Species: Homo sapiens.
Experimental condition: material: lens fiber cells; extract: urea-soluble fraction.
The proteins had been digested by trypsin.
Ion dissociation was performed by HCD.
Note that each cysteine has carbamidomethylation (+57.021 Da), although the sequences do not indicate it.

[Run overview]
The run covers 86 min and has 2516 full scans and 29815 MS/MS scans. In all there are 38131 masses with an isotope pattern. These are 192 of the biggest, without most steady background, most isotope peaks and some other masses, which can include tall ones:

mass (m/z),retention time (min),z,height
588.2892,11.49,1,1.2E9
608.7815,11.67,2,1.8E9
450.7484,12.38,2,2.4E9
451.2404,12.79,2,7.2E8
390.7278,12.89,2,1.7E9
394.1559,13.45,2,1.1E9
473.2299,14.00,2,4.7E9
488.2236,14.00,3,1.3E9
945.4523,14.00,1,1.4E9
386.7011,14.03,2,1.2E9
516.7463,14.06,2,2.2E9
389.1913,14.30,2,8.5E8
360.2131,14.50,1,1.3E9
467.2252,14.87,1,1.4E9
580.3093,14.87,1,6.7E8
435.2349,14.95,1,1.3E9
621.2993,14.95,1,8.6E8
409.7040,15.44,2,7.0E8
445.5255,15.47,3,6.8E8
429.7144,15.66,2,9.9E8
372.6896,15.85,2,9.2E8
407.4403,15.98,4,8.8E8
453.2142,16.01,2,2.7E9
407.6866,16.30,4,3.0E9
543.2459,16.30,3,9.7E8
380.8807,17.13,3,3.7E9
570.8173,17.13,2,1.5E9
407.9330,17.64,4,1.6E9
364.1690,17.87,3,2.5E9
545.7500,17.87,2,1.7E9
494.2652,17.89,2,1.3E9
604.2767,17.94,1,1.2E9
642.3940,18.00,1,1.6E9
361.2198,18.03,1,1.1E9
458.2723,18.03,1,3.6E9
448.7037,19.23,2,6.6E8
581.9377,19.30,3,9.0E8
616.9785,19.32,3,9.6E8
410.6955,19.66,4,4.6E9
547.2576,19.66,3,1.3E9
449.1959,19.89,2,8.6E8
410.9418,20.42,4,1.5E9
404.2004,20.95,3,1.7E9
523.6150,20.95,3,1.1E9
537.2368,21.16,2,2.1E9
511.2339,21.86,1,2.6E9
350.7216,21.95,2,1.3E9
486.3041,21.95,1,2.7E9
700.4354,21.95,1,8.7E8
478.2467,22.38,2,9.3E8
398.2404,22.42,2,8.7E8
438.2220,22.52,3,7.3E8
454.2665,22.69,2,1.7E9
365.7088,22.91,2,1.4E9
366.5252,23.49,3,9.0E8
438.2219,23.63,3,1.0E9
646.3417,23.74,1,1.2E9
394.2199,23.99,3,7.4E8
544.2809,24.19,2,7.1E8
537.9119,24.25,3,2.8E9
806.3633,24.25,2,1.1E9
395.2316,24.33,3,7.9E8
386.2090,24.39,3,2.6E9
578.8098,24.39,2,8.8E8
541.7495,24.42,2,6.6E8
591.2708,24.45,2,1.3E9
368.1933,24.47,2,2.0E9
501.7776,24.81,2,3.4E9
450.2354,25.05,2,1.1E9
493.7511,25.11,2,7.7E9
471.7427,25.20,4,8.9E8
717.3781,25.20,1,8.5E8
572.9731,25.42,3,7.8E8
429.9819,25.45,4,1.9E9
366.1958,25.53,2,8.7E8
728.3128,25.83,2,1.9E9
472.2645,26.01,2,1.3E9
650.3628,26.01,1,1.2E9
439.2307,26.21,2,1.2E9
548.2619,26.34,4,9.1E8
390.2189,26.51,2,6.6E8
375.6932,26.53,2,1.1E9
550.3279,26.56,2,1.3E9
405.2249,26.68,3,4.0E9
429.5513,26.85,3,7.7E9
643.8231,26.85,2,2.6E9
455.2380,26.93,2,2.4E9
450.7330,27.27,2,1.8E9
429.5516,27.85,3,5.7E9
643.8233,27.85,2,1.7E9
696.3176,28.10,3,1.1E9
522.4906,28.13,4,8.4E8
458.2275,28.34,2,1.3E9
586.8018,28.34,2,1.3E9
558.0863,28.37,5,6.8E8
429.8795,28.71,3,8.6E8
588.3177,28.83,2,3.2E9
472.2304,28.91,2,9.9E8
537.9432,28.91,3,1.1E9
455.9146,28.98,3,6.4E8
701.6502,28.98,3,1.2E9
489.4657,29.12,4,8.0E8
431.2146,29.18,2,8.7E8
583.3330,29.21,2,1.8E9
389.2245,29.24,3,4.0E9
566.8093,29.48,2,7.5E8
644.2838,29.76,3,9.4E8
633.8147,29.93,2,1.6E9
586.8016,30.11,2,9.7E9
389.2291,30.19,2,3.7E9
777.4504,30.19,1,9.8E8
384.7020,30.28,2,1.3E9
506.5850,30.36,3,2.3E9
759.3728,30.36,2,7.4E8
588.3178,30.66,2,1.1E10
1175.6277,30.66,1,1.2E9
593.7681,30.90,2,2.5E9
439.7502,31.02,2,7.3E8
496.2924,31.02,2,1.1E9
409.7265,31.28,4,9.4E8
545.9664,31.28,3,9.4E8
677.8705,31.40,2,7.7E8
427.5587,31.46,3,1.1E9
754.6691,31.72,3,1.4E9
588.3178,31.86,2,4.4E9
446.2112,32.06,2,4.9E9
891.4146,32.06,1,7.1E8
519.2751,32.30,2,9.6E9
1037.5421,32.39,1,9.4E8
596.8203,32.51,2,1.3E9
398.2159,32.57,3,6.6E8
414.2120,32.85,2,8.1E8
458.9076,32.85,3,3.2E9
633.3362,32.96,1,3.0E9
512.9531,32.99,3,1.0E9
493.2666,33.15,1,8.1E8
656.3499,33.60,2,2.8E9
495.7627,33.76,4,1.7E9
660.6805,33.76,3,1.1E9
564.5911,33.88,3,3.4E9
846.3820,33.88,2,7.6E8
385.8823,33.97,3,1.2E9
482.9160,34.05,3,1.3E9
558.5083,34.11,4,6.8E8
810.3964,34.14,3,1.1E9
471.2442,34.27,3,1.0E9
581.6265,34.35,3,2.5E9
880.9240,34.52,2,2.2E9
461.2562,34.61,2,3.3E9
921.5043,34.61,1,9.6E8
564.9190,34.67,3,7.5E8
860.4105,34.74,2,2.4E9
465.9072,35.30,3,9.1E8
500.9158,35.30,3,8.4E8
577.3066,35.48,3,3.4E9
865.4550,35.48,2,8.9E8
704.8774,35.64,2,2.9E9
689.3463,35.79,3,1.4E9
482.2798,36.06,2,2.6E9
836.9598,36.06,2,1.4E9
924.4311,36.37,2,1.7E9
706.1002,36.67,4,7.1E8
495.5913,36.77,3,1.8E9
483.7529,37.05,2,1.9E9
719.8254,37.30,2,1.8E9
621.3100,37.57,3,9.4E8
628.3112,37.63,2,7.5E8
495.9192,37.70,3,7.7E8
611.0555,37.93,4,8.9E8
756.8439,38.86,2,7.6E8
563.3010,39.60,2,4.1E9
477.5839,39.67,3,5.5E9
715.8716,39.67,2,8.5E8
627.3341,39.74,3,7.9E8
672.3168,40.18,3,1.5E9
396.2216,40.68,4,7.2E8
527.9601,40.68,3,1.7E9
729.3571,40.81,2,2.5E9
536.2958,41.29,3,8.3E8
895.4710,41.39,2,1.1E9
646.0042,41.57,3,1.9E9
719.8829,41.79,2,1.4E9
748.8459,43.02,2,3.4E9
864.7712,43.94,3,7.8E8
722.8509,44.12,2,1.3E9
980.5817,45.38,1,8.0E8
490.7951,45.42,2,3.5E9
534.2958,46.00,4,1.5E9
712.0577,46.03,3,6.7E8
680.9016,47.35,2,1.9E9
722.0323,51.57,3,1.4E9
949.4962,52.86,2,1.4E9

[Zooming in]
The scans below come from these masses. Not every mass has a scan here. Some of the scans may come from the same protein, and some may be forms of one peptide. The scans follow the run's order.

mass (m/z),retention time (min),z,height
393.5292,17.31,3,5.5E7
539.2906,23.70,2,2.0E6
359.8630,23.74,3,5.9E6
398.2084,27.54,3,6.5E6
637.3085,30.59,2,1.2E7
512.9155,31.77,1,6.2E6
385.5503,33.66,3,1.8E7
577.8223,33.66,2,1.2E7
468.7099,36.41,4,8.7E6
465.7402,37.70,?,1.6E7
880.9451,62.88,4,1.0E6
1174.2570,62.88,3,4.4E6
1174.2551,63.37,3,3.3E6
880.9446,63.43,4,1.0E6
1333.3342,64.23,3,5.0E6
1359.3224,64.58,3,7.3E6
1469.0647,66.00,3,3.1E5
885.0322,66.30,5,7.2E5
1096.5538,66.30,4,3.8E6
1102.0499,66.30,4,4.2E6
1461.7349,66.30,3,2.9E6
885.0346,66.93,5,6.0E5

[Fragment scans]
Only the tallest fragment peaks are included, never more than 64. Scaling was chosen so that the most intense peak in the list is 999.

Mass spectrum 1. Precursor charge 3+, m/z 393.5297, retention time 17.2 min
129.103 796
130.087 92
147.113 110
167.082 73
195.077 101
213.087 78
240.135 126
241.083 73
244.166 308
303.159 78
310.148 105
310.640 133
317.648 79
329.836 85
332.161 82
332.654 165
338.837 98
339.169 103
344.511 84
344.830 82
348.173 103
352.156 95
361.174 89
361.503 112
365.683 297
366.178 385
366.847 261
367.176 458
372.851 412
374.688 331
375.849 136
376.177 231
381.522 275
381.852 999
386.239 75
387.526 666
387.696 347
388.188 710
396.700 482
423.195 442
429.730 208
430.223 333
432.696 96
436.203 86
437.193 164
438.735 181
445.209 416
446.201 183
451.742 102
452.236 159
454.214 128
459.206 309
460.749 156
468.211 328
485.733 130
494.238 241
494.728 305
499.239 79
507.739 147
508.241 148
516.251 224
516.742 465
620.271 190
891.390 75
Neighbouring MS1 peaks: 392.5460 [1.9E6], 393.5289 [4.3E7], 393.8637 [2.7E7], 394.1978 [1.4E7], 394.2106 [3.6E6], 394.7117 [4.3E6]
Labelled peaks: nothing assigned
Plausible peptides: not identified

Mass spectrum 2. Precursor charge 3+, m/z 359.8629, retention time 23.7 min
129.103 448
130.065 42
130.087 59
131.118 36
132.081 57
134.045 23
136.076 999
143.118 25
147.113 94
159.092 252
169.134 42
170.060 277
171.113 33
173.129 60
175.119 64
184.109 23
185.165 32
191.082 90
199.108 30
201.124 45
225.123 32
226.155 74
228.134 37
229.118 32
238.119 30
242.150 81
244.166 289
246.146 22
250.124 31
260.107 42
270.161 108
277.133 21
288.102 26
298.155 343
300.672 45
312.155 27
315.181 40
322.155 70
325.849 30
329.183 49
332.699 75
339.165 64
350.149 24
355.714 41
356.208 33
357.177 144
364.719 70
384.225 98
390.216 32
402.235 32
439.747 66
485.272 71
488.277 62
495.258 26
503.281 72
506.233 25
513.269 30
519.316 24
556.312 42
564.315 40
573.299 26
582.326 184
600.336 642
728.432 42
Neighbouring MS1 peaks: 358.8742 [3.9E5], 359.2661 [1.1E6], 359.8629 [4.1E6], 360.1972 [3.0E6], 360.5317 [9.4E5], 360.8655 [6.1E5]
Labelled peaks:
  147.11 y1
  244.17 y2
  402.24 y4
  503.28 y5
  600.34 y6
  300.67 y6 2+
  728.43 y7
  364.72 y7 2+
  350.15 b2
  129.10 y1-H2O
  130.09 y1-NH3
  226.16 y2-H2O
  384.23 y4-H2O
  485.27 y5-H2O
  582.33 y6-H2O
  355.71 y7-H2O 2+
  356.21 y7-NH3 2+
  322.16 a2
  171.11 int(PT-CO)
  199.11 int(PT)
  315.18 int(WK)
  357.18 int(PTGT)
  136.08 imm. Y
  159.09 imm. W
Plausible peptides:
- YWKPTGTPK, probability 99%
Protein: Monoglyceride lipase (MGLL, Q99685)

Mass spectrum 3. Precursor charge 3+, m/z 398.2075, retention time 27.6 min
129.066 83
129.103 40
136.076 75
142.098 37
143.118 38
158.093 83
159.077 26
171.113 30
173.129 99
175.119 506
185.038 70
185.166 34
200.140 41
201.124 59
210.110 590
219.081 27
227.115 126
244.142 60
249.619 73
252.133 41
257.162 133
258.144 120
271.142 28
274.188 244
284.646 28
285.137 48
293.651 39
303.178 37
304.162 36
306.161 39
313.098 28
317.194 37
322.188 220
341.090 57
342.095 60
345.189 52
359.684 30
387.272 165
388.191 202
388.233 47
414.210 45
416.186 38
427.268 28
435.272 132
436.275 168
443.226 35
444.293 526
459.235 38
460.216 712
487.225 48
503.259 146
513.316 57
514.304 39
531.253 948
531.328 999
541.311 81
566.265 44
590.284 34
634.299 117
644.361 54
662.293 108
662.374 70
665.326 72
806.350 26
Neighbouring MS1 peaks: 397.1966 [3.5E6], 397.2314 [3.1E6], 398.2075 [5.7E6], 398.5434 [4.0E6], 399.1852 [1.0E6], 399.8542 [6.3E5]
Labelled peaks: nothing assigned
Plausible peptides: unknown

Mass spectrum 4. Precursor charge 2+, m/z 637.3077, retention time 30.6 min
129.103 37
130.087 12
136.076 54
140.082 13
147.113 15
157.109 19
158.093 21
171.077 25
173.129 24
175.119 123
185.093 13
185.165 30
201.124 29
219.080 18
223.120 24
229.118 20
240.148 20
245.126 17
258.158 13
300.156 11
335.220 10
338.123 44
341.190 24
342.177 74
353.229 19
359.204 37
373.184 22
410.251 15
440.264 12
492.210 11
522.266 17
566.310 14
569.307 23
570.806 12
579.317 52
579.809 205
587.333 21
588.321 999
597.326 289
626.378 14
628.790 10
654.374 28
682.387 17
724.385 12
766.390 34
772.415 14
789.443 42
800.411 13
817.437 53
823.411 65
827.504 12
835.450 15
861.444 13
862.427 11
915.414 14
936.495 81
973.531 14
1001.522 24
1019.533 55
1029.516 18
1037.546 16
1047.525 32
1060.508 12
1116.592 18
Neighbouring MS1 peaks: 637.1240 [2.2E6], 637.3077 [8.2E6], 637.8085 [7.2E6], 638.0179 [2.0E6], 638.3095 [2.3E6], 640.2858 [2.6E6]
Labelled peaks:
  175.12 y1
  359.20 y3
  522.27 y4
  766.39 y6
  823.41 y7
  936.50 y8
  338.12 b2
  915.41 b7
  157.11 y1-H2O
  158.09 y1-NH3
  245.13 y2-NH3
  341.19 y3-H2O
  342.18 y3-NH3
  1019.53 y9-H3PO4
  240.15 b2-H3PO4
  353.23 b3-H3PO4
  410.25 b4-H3PO4
  654.37 b6-H3PO4
  817.44 b7-H3PO4
  1001.52 b9-H3PO4
  588.32 precursor-H3PO4 2+
  628.79 precursor-NH3 2+
  185.09 int(PS)
  136.08 imm. Y
Plausible peptides:
- RT[Phospho]LGPFYPSR, probability 99%
Protein: Alpha-crystallin A chain (CRYAA, P02489)

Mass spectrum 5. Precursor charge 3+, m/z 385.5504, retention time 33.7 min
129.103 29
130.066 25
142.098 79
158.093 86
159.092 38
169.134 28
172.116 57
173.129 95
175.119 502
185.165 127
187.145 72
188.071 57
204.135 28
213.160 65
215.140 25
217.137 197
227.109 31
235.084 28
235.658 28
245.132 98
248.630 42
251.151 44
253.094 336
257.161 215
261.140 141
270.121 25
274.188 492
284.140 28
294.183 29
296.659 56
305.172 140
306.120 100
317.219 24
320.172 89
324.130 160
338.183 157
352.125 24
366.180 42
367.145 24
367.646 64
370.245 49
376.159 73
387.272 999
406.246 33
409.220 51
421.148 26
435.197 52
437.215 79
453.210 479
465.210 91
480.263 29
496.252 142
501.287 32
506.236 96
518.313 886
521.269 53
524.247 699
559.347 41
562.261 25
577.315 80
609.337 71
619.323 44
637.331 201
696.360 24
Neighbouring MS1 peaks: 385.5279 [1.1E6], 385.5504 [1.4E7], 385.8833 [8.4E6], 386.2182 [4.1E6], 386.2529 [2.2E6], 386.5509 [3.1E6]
Labelled peaks:
  175.12 y1
  274.19 y2
  387.27 y3
  518.31 y4
  338.18 b3
  453.21 b4
  227.11 b4 2+
  524.25 b5
  637.33 b6
  158.09 y1-NH3
  257.16 y2-NH3
  370.25 y3-NH3
  501.29 y4-NH3
  320.17 b3-H2O
  435.20 b4-H2O
  506.24 b5-H2O
  619.32 b6-H2O
  173.13 a2
  496.25 a5
  609.34 a6
  185.17 int(IV-CO)
  213.16 int(IV)
  217.14 int(IM-CO)
  245.13 int(IM)
  251.15 int(LH)
  253.09 int(HD)
  324.13 int(HDA)
  366.18 int(LHD)
  437.22 int(LHDA)
Plausible peptides:
- SLHDAIMIVR, probability 99%
Protein: T-complex protein 1 subunit eta (CCT7, Q99832)

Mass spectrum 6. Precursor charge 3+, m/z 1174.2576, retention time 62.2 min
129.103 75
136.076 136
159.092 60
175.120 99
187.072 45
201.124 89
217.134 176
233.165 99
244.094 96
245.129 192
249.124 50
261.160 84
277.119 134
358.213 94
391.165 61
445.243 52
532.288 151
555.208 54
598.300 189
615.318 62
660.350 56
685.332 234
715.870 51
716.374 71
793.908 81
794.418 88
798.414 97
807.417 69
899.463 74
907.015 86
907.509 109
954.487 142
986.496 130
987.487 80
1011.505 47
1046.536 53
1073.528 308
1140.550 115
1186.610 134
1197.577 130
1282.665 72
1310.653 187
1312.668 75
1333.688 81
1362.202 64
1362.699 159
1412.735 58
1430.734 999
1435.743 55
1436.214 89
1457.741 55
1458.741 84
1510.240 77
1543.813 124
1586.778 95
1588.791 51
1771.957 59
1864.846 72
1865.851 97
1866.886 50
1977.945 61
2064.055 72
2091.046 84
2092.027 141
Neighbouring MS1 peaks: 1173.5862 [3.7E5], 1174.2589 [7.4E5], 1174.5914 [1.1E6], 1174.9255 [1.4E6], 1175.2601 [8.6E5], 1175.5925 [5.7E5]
Labelled peaks:
  175.12 y1
  598.30 y4
  685.33 y5
  798.41 y6
  899.46 y7
  986.50 y8
  1073.53 y9
  1186.61 y10
  1333.69 y11
  1430.73 y12
  715.87 y12 2+
  1543.81 y13
  2064.06 y17
  532.29 b4
  660.35 b5
  807.42 b6
  954.49 b7
  1011.51 b8
  1140.55 b9
  1197.58 b10
  1310.65 b11
  1457.74 b12
  1586.78 b13
  1864.85 b15
  1977.95 b16
  2091.05 b17
  1412.74 y12-H2O
  1282.67 a11
  187.07 int(GE)
  201.12 int(LS)
  217.13 int(PF-CO)
  233.17 int(LF-CO)
  244.09 int(DQ)
  245.13 int(PF)
  249.12 int(FE-CO)
  261.16 int(LF)
  277.12 int(FE)
  358.21 int(LPF)
  391.17 int(FDQ)
  445.24 int(PFLS)
  555.21 int(FEYD)
  136.08 imm. Y
  716.37 y12 2+ M+1
  1458.74 b12 M+1
  1865.85 b15 M+1
Plausible peptides:
- RLFDQFFGEGLFEYDLLPFLSSTISPYYR, probability 99%
Protein: Alpha-crystallin A chain (CRYAA, P02489)

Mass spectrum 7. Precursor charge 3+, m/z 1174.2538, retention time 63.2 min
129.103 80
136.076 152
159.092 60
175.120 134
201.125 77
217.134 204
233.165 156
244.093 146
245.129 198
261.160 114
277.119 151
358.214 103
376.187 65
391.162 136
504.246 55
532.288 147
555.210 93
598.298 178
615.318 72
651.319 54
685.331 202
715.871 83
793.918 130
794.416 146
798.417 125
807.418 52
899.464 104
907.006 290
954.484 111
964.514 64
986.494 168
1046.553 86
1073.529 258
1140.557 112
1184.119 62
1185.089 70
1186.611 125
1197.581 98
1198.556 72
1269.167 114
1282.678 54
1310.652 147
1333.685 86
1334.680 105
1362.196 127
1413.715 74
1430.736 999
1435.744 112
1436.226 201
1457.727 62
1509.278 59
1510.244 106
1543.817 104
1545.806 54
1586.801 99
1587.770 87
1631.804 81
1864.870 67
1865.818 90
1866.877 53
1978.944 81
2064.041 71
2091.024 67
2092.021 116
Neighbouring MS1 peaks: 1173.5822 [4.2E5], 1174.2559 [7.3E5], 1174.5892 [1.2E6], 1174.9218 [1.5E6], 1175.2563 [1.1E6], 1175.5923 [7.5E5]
Same precursor as scan 6. The peaks in common include scan 6's y8, y9, y10, y11, y12, y12 2+, y13 and y17.
Labelled peaks:
  175.12 y1
  598.30 y4
  685.33 y5
  798.42 y6
  899.46 y7
  986.49 y8
  1073.53 y9
  1186.61 y10
  1333.69 y11
  1430.74 y12
  715.87 y12 2+
  1543.82 y13
  2064.04 y17
  532.29 b4
  807.42 b6
  954.48 b7
  1140.56 b9
  1197.58 b10
  1310.65 b11
  1457.73 b12
  1864.87 b15
  2091.02 b17
  1413.72 y12-NH3
  201.13 int(LS)
  217.13 int(PF-CO)
  233.17 int(LF-CO)
  244.09 int(DQ)
  245.13 int(PF)
  261.16 int(LF)
  277.12 int(FE)
  358.21 int(LPF)
  376.19 int(LFD)
  391.16 int(FDQ)
  504.25 int(LFDQ)
  555.21 int(FEYD)
  136.08 imm. Y
  1334.68 y11 M+1
  2092.02 b17 M+1
Plausible peptides:
- RLFDQFFGEGLFEYDLLPFLSSTISPYYR, probability 99%
Protein: Alpha-crystallin A chain (CRYAA, P02489)

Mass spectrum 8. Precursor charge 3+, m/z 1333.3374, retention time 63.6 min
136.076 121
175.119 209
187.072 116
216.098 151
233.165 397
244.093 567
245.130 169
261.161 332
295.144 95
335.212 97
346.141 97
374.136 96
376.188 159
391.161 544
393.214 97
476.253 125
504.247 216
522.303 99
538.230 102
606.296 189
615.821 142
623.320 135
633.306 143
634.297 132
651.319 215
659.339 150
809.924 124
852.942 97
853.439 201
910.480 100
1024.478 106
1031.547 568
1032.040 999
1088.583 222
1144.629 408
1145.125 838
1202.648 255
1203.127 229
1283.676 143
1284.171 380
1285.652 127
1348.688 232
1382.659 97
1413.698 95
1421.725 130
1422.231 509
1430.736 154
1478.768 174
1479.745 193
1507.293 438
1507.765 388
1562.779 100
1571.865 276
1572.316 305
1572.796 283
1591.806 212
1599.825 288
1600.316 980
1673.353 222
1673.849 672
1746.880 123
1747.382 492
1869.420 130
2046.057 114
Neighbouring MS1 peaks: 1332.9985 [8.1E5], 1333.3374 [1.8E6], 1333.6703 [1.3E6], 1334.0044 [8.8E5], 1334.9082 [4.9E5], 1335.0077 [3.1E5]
Labelled peaks:
  175.12 y1
  522.30 y4
  615.82 y9 2+
  659.34 y10 2+
  1430.74 y11
  809.92 y13 2+
  853.44 y14 2+
  1032.04 y17 2+
  1088.58 y18 2+
  1145.13 y19 2+
  1202.65 y20 2+
  1284.17 y21 2+
  1348.69 y22 2+
  1422.23 y23 2+
  1478.77 y24 2+
  1507.29 y25 2+
  1600.32 y27 2+
  1747.38 y29 2+
  261.16 b2
  376.19 b3
  504.25 b4
  651.32 b5
  1673.85 b28 2+
  2046.06 y17-NH3
  1562.78 y26-H2O 2+
  1591.81 y27-NH3 2+
  633.31 b5-H2O
  634.30 b5-NH3
  233.17 a2
  476.25 a4
  623.32 a5
  187.07 int(GE)
  216.10 int(DQ-CO)
  244.09 int(DQ)
  245.13 int(PF)
  295.14 int(FF)
  391.16 int(FDQ)
  538.23 int(FDQF)
  136.08 imm. Y
Plausible peptides:
- LFDQFFGEGLFEYDLLPFLSSTISPYYRQ[Deamidated]SLFR at M+1, probability 90%
Protein: Alpha-crystallin A chain (CRYAA, P02489)

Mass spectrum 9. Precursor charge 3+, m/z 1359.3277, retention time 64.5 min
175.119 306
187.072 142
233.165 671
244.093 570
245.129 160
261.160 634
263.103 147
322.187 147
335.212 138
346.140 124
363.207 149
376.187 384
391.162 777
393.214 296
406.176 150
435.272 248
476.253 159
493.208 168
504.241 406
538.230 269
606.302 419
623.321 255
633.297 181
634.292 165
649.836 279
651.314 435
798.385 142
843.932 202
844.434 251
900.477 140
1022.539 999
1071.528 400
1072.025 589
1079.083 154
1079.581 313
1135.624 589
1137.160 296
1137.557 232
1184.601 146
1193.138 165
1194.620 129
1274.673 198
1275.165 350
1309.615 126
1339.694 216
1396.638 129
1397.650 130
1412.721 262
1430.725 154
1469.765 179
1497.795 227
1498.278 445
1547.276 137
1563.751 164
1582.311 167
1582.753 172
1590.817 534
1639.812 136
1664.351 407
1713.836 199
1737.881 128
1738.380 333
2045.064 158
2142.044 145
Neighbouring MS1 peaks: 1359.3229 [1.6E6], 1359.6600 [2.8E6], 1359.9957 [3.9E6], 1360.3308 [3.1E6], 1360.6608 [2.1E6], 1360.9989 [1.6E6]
Labelled peaks:
  175.12 y1
  322.19 y2
  435.27 y3
  1396.64 y10
  2142.04 y17
  1071.53 y17 2+
  1184.60 y19 2+
  1639.81 y27 2+
  261.16 b2
  376.19 b3
  504.24 b4
  651.31 b5
  798.39 b6
  649.84 y10-H3PO4 2+
  843.93 y14-H3PO4 2+
  900.48 y15-H3PO4 2+
  1022.54 y17-H3PO4 2+
  1079.08 y18-H3PO4 2+
  1135.62 y19-H3PO4 2+
  1193.14 y20-H3PO4 2+
  1274.67 y21-H3PO4 2+
  1412.72 y23-H3PO4 2+
  1590.82 y27-H3PO4 2+
  1664.35 y28-H3PO4 2+
  1737.88 y29-H3PO4 2+
  633.30 b5-H2O
  634.29 b5-NH3
  233.17 a2
  476.25 a4
  623.32 a5
  187.07 int(GE)
  244.09 int(DQ)
  245.13 int(PF)
  263.10 int(FD)
  391.16 int(FDQ)
  538.23 int(FDQF)
  844.43 y14-H3PO4 2+ M+1
  1072.03 y17 2+ M+1
  1079.58 y18-H3PO4 2+ M+1
  1275.17 y21-H3PO4 2+ M+1
  1397.65 y10 M+1
  1738.38 y29-H3PO4 2+ M+1
Plausible peptides:
- LFDQFFGEGLFEYDLLPFLSSTIS[Phospho]PYYRQSLFR, probability 55%
- LFDQFFGEGLFEYDLLPFLSSTISPYYRQS[Phospho]LFR, probability 40%
These differ only in where the modification sits.
Protein: Alpha-crystallin A chain (CRYAA, P02489)

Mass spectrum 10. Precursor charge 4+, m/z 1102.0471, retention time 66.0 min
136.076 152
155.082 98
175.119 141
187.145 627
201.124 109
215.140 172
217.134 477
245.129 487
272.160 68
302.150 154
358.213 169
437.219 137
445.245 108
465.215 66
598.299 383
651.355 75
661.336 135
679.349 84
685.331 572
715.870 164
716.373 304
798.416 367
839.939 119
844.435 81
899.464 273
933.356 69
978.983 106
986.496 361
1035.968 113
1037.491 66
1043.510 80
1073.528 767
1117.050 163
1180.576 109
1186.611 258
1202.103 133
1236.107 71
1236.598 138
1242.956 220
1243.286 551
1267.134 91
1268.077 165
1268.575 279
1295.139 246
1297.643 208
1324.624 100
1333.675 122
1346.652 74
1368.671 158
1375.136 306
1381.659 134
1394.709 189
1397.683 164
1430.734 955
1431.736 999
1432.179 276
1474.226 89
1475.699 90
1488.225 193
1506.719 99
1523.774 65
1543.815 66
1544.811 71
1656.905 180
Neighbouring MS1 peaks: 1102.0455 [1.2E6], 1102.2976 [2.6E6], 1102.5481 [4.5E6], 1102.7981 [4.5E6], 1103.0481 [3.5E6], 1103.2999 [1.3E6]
Relative to scan 6, the neutral mass is about 884.41 Da heavier. The peaks in common include that scan's y7, y8, y9, y10, y11, y12, y12 2+ and y13.
Labelled peaks:
  175.12 y1
  598.30 y4
  685.33 y5
  798.42 y6
  899.46 y7
  986.50 y8
  1073.53 y9
  1186.61 y10
  1333.68 y11
  1430.73 y12
  715.87 y12 2+
  1543.82 y13
  1656.91 y14
  1043.51 y17 2+
  1117.05 y18 2+
  1202.10 y20 2+
  1295.14 y22 2+
  1368.67 y23 2+
  1242.96 y31 3+
  1397.68 y35 3+
  215.14 b2
  272.16 b3
  679.35 b6
  1394.71 b12
  1375.14 b23 2+
  1488.23 b25 2+
  661.34 b6-H2O
  187.15 a2
  651.36 a6
  155.08 int(GP)
  201.12 int(LS)
  217.13 int(PF-CO)
  245.13 int(PF)
  302.15 int(GPF)
  358.21 int(LPF)
  445.25 int(PFLS)
  465.22 int(GPFY)
  716.37 int(PSRLFD)
  136.08 imm. Y
  1243.29 y31 3+ M+1
  1431.74 y12 M+1
  1544.81 y13 M+1
Plausible peptides:
- TLGPFYPSRLFDQFFGEGLFEYDLLPFLSSTISPYYR plus a sodium ion in place of a proton (+21.982 Da), site not determined, probability 90%
Protein: Alpha-crystallin A chain (CRYAA, P02489)

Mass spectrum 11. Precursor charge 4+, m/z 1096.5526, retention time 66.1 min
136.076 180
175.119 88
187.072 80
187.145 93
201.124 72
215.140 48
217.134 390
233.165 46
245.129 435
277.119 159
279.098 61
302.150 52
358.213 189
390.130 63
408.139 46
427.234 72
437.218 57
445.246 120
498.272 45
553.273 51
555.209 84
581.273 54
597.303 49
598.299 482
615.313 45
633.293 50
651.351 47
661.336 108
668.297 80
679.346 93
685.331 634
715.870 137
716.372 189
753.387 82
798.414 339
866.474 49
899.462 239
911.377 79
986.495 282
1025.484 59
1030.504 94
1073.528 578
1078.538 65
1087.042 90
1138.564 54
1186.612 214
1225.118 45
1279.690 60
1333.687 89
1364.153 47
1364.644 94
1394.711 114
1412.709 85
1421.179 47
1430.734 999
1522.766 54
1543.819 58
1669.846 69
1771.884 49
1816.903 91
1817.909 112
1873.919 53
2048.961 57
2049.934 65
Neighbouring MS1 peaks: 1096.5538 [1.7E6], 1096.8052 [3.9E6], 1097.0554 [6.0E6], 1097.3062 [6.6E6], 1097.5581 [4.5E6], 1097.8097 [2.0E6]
Relative to scan 10, this peptide measures about 21.98 Da lighter. Recurring here: that scan's y7, y8, y9, y10, y11, y12, y12 2+ and y13. Shifted by that mass, divided by the ion's charge: that scan's b23 2+ to 1364.15.
Labelled peaks:
  175.12 y1
  598.30 y4
  685.33 y5
  798.41 y6
  899.46 y7
  986.50 y8
  1073.53 y9
  1186.61 y10
  1333.69 y11
  1430.73 y12
  715.87 y12 2+
  1543.82 y13
  215.14 b2
  679.35 b6
  1279.69 b11
  1394.71 b12
  1522.77 b13
  1669.85 b14
  1816.90 b15
  1873.92 b16
  1030.50 b18 2+
  1087.04 b19 2+
  1364.15 b23 2+
  581.27 y4-NH3
  498.27 b5-H2O
  661.34 b6-H2O
  1078.54 b19-NH3 2+
  187.15 a2
  651.35 a6
  187.07 int(GE)
  201.12 int(LS)
  217.13 int(PF-CO)
  245.13 int(PF)
  277.12 int(FE)
  279.10 int(YD)
  302.15 int(GPF)
  358.21 int(LPF)
  390.13 int(EYD-H2O)
  408.14 int(EYD)
  445.25 int(PFLS)
  555.21 int(FEYD)
  716.37 int(PSRLFD)
  136.08 imm. Y
  1364.64 b23 2+ M+1
  1817.91 b15 M+1
Plausible peptides:
- TLGPFYPSRLFDQFFGEGLFEYDLLPFLSSTISPYYR, probability 99%
Protein: Alpha-crystallin A chain (CRYAA, P02489)

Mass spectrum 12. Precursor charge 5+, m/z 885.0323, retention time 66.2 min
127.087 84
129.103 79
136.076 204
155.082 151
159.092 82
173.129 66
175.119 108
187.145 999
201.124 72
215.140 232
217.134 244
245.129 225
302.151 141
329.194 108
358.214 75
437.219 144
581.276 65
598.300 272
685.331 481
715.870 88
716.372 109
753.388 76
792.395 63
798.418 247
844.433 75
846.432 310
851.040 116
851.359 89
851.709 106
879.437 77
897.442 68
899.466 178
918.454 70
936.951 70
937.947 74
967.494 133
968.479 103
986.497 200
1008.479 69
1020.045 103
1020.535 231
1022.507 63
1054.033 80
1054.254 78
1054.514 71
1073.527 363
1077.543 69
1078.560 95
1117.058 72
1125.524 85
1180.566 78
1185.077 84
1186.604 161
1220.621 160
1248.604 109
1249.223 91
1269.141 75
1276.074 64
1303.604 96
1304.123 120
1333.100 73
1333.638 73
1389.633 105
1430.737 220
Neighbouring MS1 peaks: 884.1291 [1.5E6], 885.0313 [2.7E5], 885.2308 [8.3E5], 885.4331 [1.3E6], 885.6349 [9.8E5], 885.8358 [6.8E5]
Labelled peaks:
  175.12 y1
  598.30 y4
  685.33 y5
  798.42 y6
  899.47 y7
  986.50 y8
  1073.53 y9
  1186.60 y10
  1430.74 y12
  715.87 y12 2+
  215.14 b2
  581.28 y4-NH3
  968.48 y8-H2O
  187.15 a2
  127.09 int(GP-CO)
  155.08 int(GP)
  173.13 int(LS-CO)
  201.12 int(LS)
  217.13 int(PF-CO)
  245.13 int(PF)
  302.15 int(GPF)
  358.21 int(LPF)
  716.37 int(PSRLFD)
  136.08 imm. Y
Plausible peptides:
- TLGPFYPSRLFDQFFGEGLFEYDLLPFLSSTISPYYR plus a potassium ion in place of a proton (+37.956 Da), site not determined, probability 40%
Protein: Alpha-crystallin A chain (CRYAA, P02489), if the peptide is right

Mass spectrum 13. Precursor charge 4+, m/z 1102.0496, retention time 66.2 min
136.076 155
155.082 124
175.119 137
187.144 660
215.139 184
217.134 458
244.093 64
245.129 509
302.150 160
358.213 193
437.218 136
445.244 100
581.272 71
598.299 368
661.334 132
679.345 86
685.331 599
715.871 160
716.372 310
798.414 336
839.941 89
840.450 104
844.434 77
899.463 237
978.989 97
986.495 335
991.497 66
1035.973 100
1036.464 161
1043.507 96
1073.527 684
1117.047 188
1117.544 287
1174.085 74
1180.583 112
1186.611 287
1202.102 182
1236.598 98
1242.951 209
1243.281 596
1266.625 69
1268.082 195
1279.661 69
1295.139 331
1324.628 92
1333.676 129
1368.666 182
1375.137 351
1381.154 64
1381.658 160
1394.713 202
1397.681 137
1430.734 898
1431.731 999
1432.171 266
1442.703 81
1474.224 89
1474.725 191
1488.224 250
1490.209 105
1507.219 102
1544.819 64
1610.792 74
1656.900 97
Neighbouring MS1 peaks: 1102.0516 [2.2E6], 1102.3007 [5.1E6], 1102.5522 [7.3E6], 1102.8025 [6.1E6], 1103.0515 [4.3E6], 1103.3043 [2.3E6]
The same precursor as scan 10 and at about the same time. A modification may sit on another residue here, which would move the fragments between the two sites. Recurring here: that scan's y14, y17 2+, y18 2+, y20 2+, y22 2+, y23 2+, y31 3+ and y35 3+.
Labelled peaks:
  175.12 y1
  598.30 y4
  685.33 y5
  798.41 y6
  899.46 y7
  986.50 y8
  1073.53 y9
  1186.61 y10
  1333.68 y11
  1430.73 y12
  715.87 y12 2+
  1656.90 y14
  978.99 y16 2+
  1043.51 y17 2+
  1117.05 y18 2+
  1202.10 y20 2+
  1266.63 y21 2+
  1295.14 y22 2+
  1368.67 y23 2+
  1242.95 y31 3+
  1397.68 y35 3+
  215.14 b2
  679.35 b6
  1394.71 b12
  1375.14 b23 2+
  1488.22 b25 2+
  581.27 y4-NH3
  661.33 b6-H2O
  187.14 a2
  155.08 int(GP)
  217.13 int(PF-CO)
  244.09 int(DQ)
  245.13 int(PF)
  302.15 int(GPF)
  358.21 int(LPF)
  445.24 int(PFLS)
  716.37 int(PSRLFD)
  136.08 imm. Y
  1117.54 y18 2+ M+1
  1243.28 y31 3+ M+1
  1431.73 y12 M+1
Plausible peptides:
- TLGPFYPSRLFDQFFGEGLFEYDLLPFLSSTISPYYR + a sodium ion in place of a proton (+21.982 Da) (site open), probability 90%
Protein: Alpha-crystallin A chain (CRYAA, P02489)

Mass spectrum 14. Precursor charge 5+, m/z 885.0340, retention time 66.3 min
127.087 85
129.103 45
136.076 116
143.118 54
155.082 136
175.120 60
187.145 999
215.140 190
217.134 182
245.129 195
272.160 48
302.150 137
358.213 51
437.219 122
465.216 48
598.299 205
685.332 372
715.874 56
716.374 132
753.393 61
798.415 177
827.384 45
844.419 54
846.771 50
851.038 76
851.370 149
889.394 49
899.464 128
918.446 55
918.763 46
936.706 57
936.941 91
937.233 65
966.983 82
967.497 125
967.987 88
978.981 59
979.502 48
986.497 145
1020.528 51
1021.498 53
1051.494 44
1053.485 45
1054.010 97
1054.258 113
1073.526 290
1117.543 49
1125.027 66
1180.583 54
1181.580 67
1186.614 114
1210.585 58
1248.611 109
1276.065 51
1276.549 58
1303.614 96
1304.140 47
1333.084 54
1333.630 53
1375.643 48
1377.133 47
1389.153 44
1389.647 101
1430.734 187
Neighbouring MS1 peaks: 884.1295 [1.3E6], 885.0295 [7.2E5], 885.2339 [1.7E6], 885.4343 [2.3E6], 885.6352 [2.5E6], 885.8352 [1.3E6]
Labelled peaks:
  175.12 y1
  598.30 y4
  685.33 y5
  798.42 y6
  899.46 y7
  986.50 y8
  1073.53 y9
  1186.61 y10
  1430.73 y12
  715.87 y12 2+
  1051.49 y17 2+
  1125.03 y18 2+
  1181.58 y19 2+
  215.14 b2
  272.16 b3
  1021.50 b18-H2O 2+
  187.15 a2
  127.09 int(GP-CO)
  155.08 int(GP)
  217.13 int(PF-CO)
  245.13 int(PF)
  302.15 int(GPF)
  358.21 int(LPF)
  465.22 int(GPFY)
  716.37 int(PSRLFD)
  136.08 imm. Y
Plausible peptides:
- TLGPFYPSRLFDQFFGEGLFEYDLLPFLSSTISPYYR plus a potassium ion in place of a proton (+37.956 Da), site not determined, probability 40%
Protein: Alpha-crystallin A chain (CRYAA, P02489), if the peptide is right

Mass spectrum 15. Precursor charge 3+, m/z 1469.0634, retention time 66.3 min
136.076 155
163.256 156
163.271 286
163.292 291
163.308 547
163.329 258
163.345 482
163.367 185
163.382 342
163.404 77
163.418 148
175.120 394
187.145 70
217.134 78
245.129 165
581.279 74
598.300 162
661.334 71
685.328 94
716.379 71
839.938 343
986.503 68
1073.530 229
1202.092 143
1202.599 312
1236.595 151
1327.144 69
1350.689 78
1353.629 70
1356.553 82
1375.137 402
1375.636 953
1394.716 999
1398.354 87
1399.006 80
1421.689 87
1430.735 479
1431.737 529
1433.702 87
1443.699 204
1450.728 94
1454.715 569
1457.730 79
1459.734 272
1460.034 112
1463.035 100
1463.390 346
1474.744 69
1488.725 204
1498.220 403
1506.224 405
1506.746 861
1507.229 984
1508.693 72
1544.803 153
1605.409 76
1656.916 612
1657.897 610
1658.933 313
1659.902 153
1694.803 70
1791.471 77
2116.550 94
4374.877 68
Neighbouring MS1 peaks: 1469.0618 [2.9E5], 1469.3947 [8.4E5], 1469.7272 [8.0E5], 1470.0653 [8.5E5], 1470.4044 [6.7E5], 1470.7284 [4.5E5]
Labelled peaks:
  175.12 y1
  598.30 y4
  685.33 y5
  986.50 y8
  1073.53 y9
  1430.74 y12
  1656.92 y14
  1202.09 y20 2+
  1506.22 y25 2+
  1394.72 b12
  1375.14 b23 2+
  581.28 y4-NH3
  1433.70 y24-NH3 2+
  661.33 b6-H2O
  187.15 a2
  1463.39 precursor-NH3 3+
  716.38 int(PSRLFD)
  136.08 imm. Y
  1202.60 y20 2+ M+1
  1375.64 b23 2+ M+1
  1431.74 y12 M+1
Plausible peptides:
- TLGPFYPSRLFDQFFGEGLFEYDLLPFLSSTISPYYR with a sodium ion in place of a proton (+21.982 Da); the site is not settled, probability 40%
Protein: Alpha-crystallin A chain (CRYAA, P02489), if the peptide is right

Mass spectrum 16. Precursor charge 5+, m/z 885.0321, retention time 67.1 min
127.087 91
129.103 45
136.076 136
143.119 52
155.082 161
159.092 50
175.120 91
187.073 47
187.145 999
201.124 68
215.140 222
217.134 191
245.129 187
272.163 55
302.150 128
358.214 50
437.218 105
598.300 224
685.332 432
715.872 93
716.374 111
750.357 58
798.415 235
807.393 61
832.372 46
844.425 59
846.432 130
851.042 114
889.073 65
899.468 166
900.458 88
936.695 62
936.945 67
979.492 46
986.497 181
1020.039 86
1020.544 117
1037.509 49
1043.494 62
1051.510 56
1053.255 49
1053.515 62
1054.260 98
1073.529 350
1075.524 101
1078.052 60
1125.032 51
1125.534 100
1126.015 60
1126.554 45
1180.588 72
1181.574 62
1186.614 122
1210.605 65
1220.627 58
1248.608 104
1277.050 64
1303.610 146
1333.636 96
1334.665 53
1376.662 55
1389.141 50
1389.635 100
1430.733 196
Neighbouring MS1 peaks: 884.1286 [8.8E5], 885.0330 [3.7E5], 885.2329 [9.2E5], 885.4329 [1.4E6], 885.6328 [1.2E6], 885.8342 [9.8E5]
Labelled peaks:
  175.12 y1
  598.30 y4
  685.33 y5
  798.42 y6
  899.47 y7
  986.50 y8
  1073.53 y9
  1186.61 y10
  1430.73 y12
  715.87 y12 2+
  1051.51 y17 2+
  1125.03 y18 2+
  1181.57 y19 2+
  1376.66 y23 2+
  215.14 b2
  272.16 b3
  187.15 a2
  127.09 int(GP-CO)
  155.08 int(GP)
  187.07 int(GE)
  201.12 int(LS)
  217.13 int(PF-CO)
  245.13 int(PF)
  302.15 int(GPF)
  358.21 int(LPF)
  716.37 int(PSRLFD)
  136.08 imm. Y
  1125.53 y18 2+ M+1
Plausible peptides:
- TLGPFYPSRLFDQFFGEGLFEYDLLPFLSSTISPYYR + a potassium ion in place of a proton (+37.956 Da) (site open), probability 40%
Protein: Alpha-crystallin A chain (CRYAA, P02489), if the peptide is right

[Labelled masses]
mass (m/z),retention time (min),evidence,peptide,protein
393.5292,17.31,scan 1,unknown,-
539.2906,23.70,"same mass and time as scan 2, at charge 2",YWKPTGTPK,MGLL
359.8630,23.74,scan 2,YWKPTGTPK,MGLL
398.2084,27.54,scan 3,unknown,-
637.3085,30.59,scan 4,RT[Phospho]LGPFYPSR,CRYAA
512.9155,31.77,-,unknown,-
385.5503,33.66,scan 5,SLHDAIMIVR,CCT7
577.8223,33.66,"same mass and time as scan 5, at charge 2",SLHDAIMIVR,CCT7
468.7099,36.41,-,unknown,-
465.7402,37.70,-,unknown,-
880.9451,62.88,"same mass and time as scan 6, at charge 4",RLFDQFFGEGLFEYDLLPFLSSTISPYYR,CRYAA
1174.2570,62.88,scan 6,RLFDQFFGEGLFEYDLLPFLSSTISPYYR,CRYAA
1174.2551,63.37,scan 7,RLFDQFFGEGLFEYDLLPFLSSTISPYYR,CRYAA
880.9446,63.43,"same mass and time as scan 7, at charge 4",RLFDQFFGEGLFEYDLLPFLSSTISPYYR,CRYAA
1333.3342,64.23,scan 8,LFDQFFGEGLFEYDLLPFLSSTISPYYRQ[Deamidated]SLFR at M+1,CRYAA
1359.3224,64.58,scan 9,LFDQFFGEGLFEYDLLPFLSSTIS[Phospho]PYYRQSLFR (site uncertain),CRYAA
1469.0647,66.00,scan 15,TLGPFYPSRLFDQFFGEGLFEYDLLPFLSSTISPYYR + a sodium ion in place of a proton (+21.982 Da) (site open) (only a guess),"CRYAA, if the peptide is right"
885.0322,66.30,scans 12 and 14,"TLGPFYPSRLFDQFFGEGLFEYDLLPFLSSTISPYYR plus a potassium ion in place of a proton (+37.956 Da), site not determined (only a guess)","CRYAA, if the peptide is right"
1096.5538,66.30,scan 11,TLGPFYPSRLFDQFFGEGLFEYDLLPFLSSTISPYYR,CRYAA
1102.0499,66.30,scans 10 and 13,"TLGPFYPSRLFDQFFGEGLFEYDLLPFLSSTISPYYR plus a sodium ion in place of a proton (+21.982 Da), site not determined",CRYAA
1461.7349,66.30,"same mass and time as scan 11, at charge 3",TLGPFYPSRLFDQFFGEGLFEYDLLPFLSSTISPYYR,CRYAA
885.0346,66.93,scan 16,"TLGPFYPSRLFDQFFGEGLFEYDLLPFLSSTISPYYR, carrying a potassium ion in place of a proton (+37.956 Da) at an undetermined site (only a guess)","CRYAA, if the peptide is right"

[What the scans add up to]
- Scans 4, 6, 7, 8, 9, 10, 11 and 13: 4 peptides of Alpha-crystallin A chain (CRYAA, P02489). These scans cover residues 12-54 of its 173 residues. Scans 12, 14, 15 and 16 may belong here too.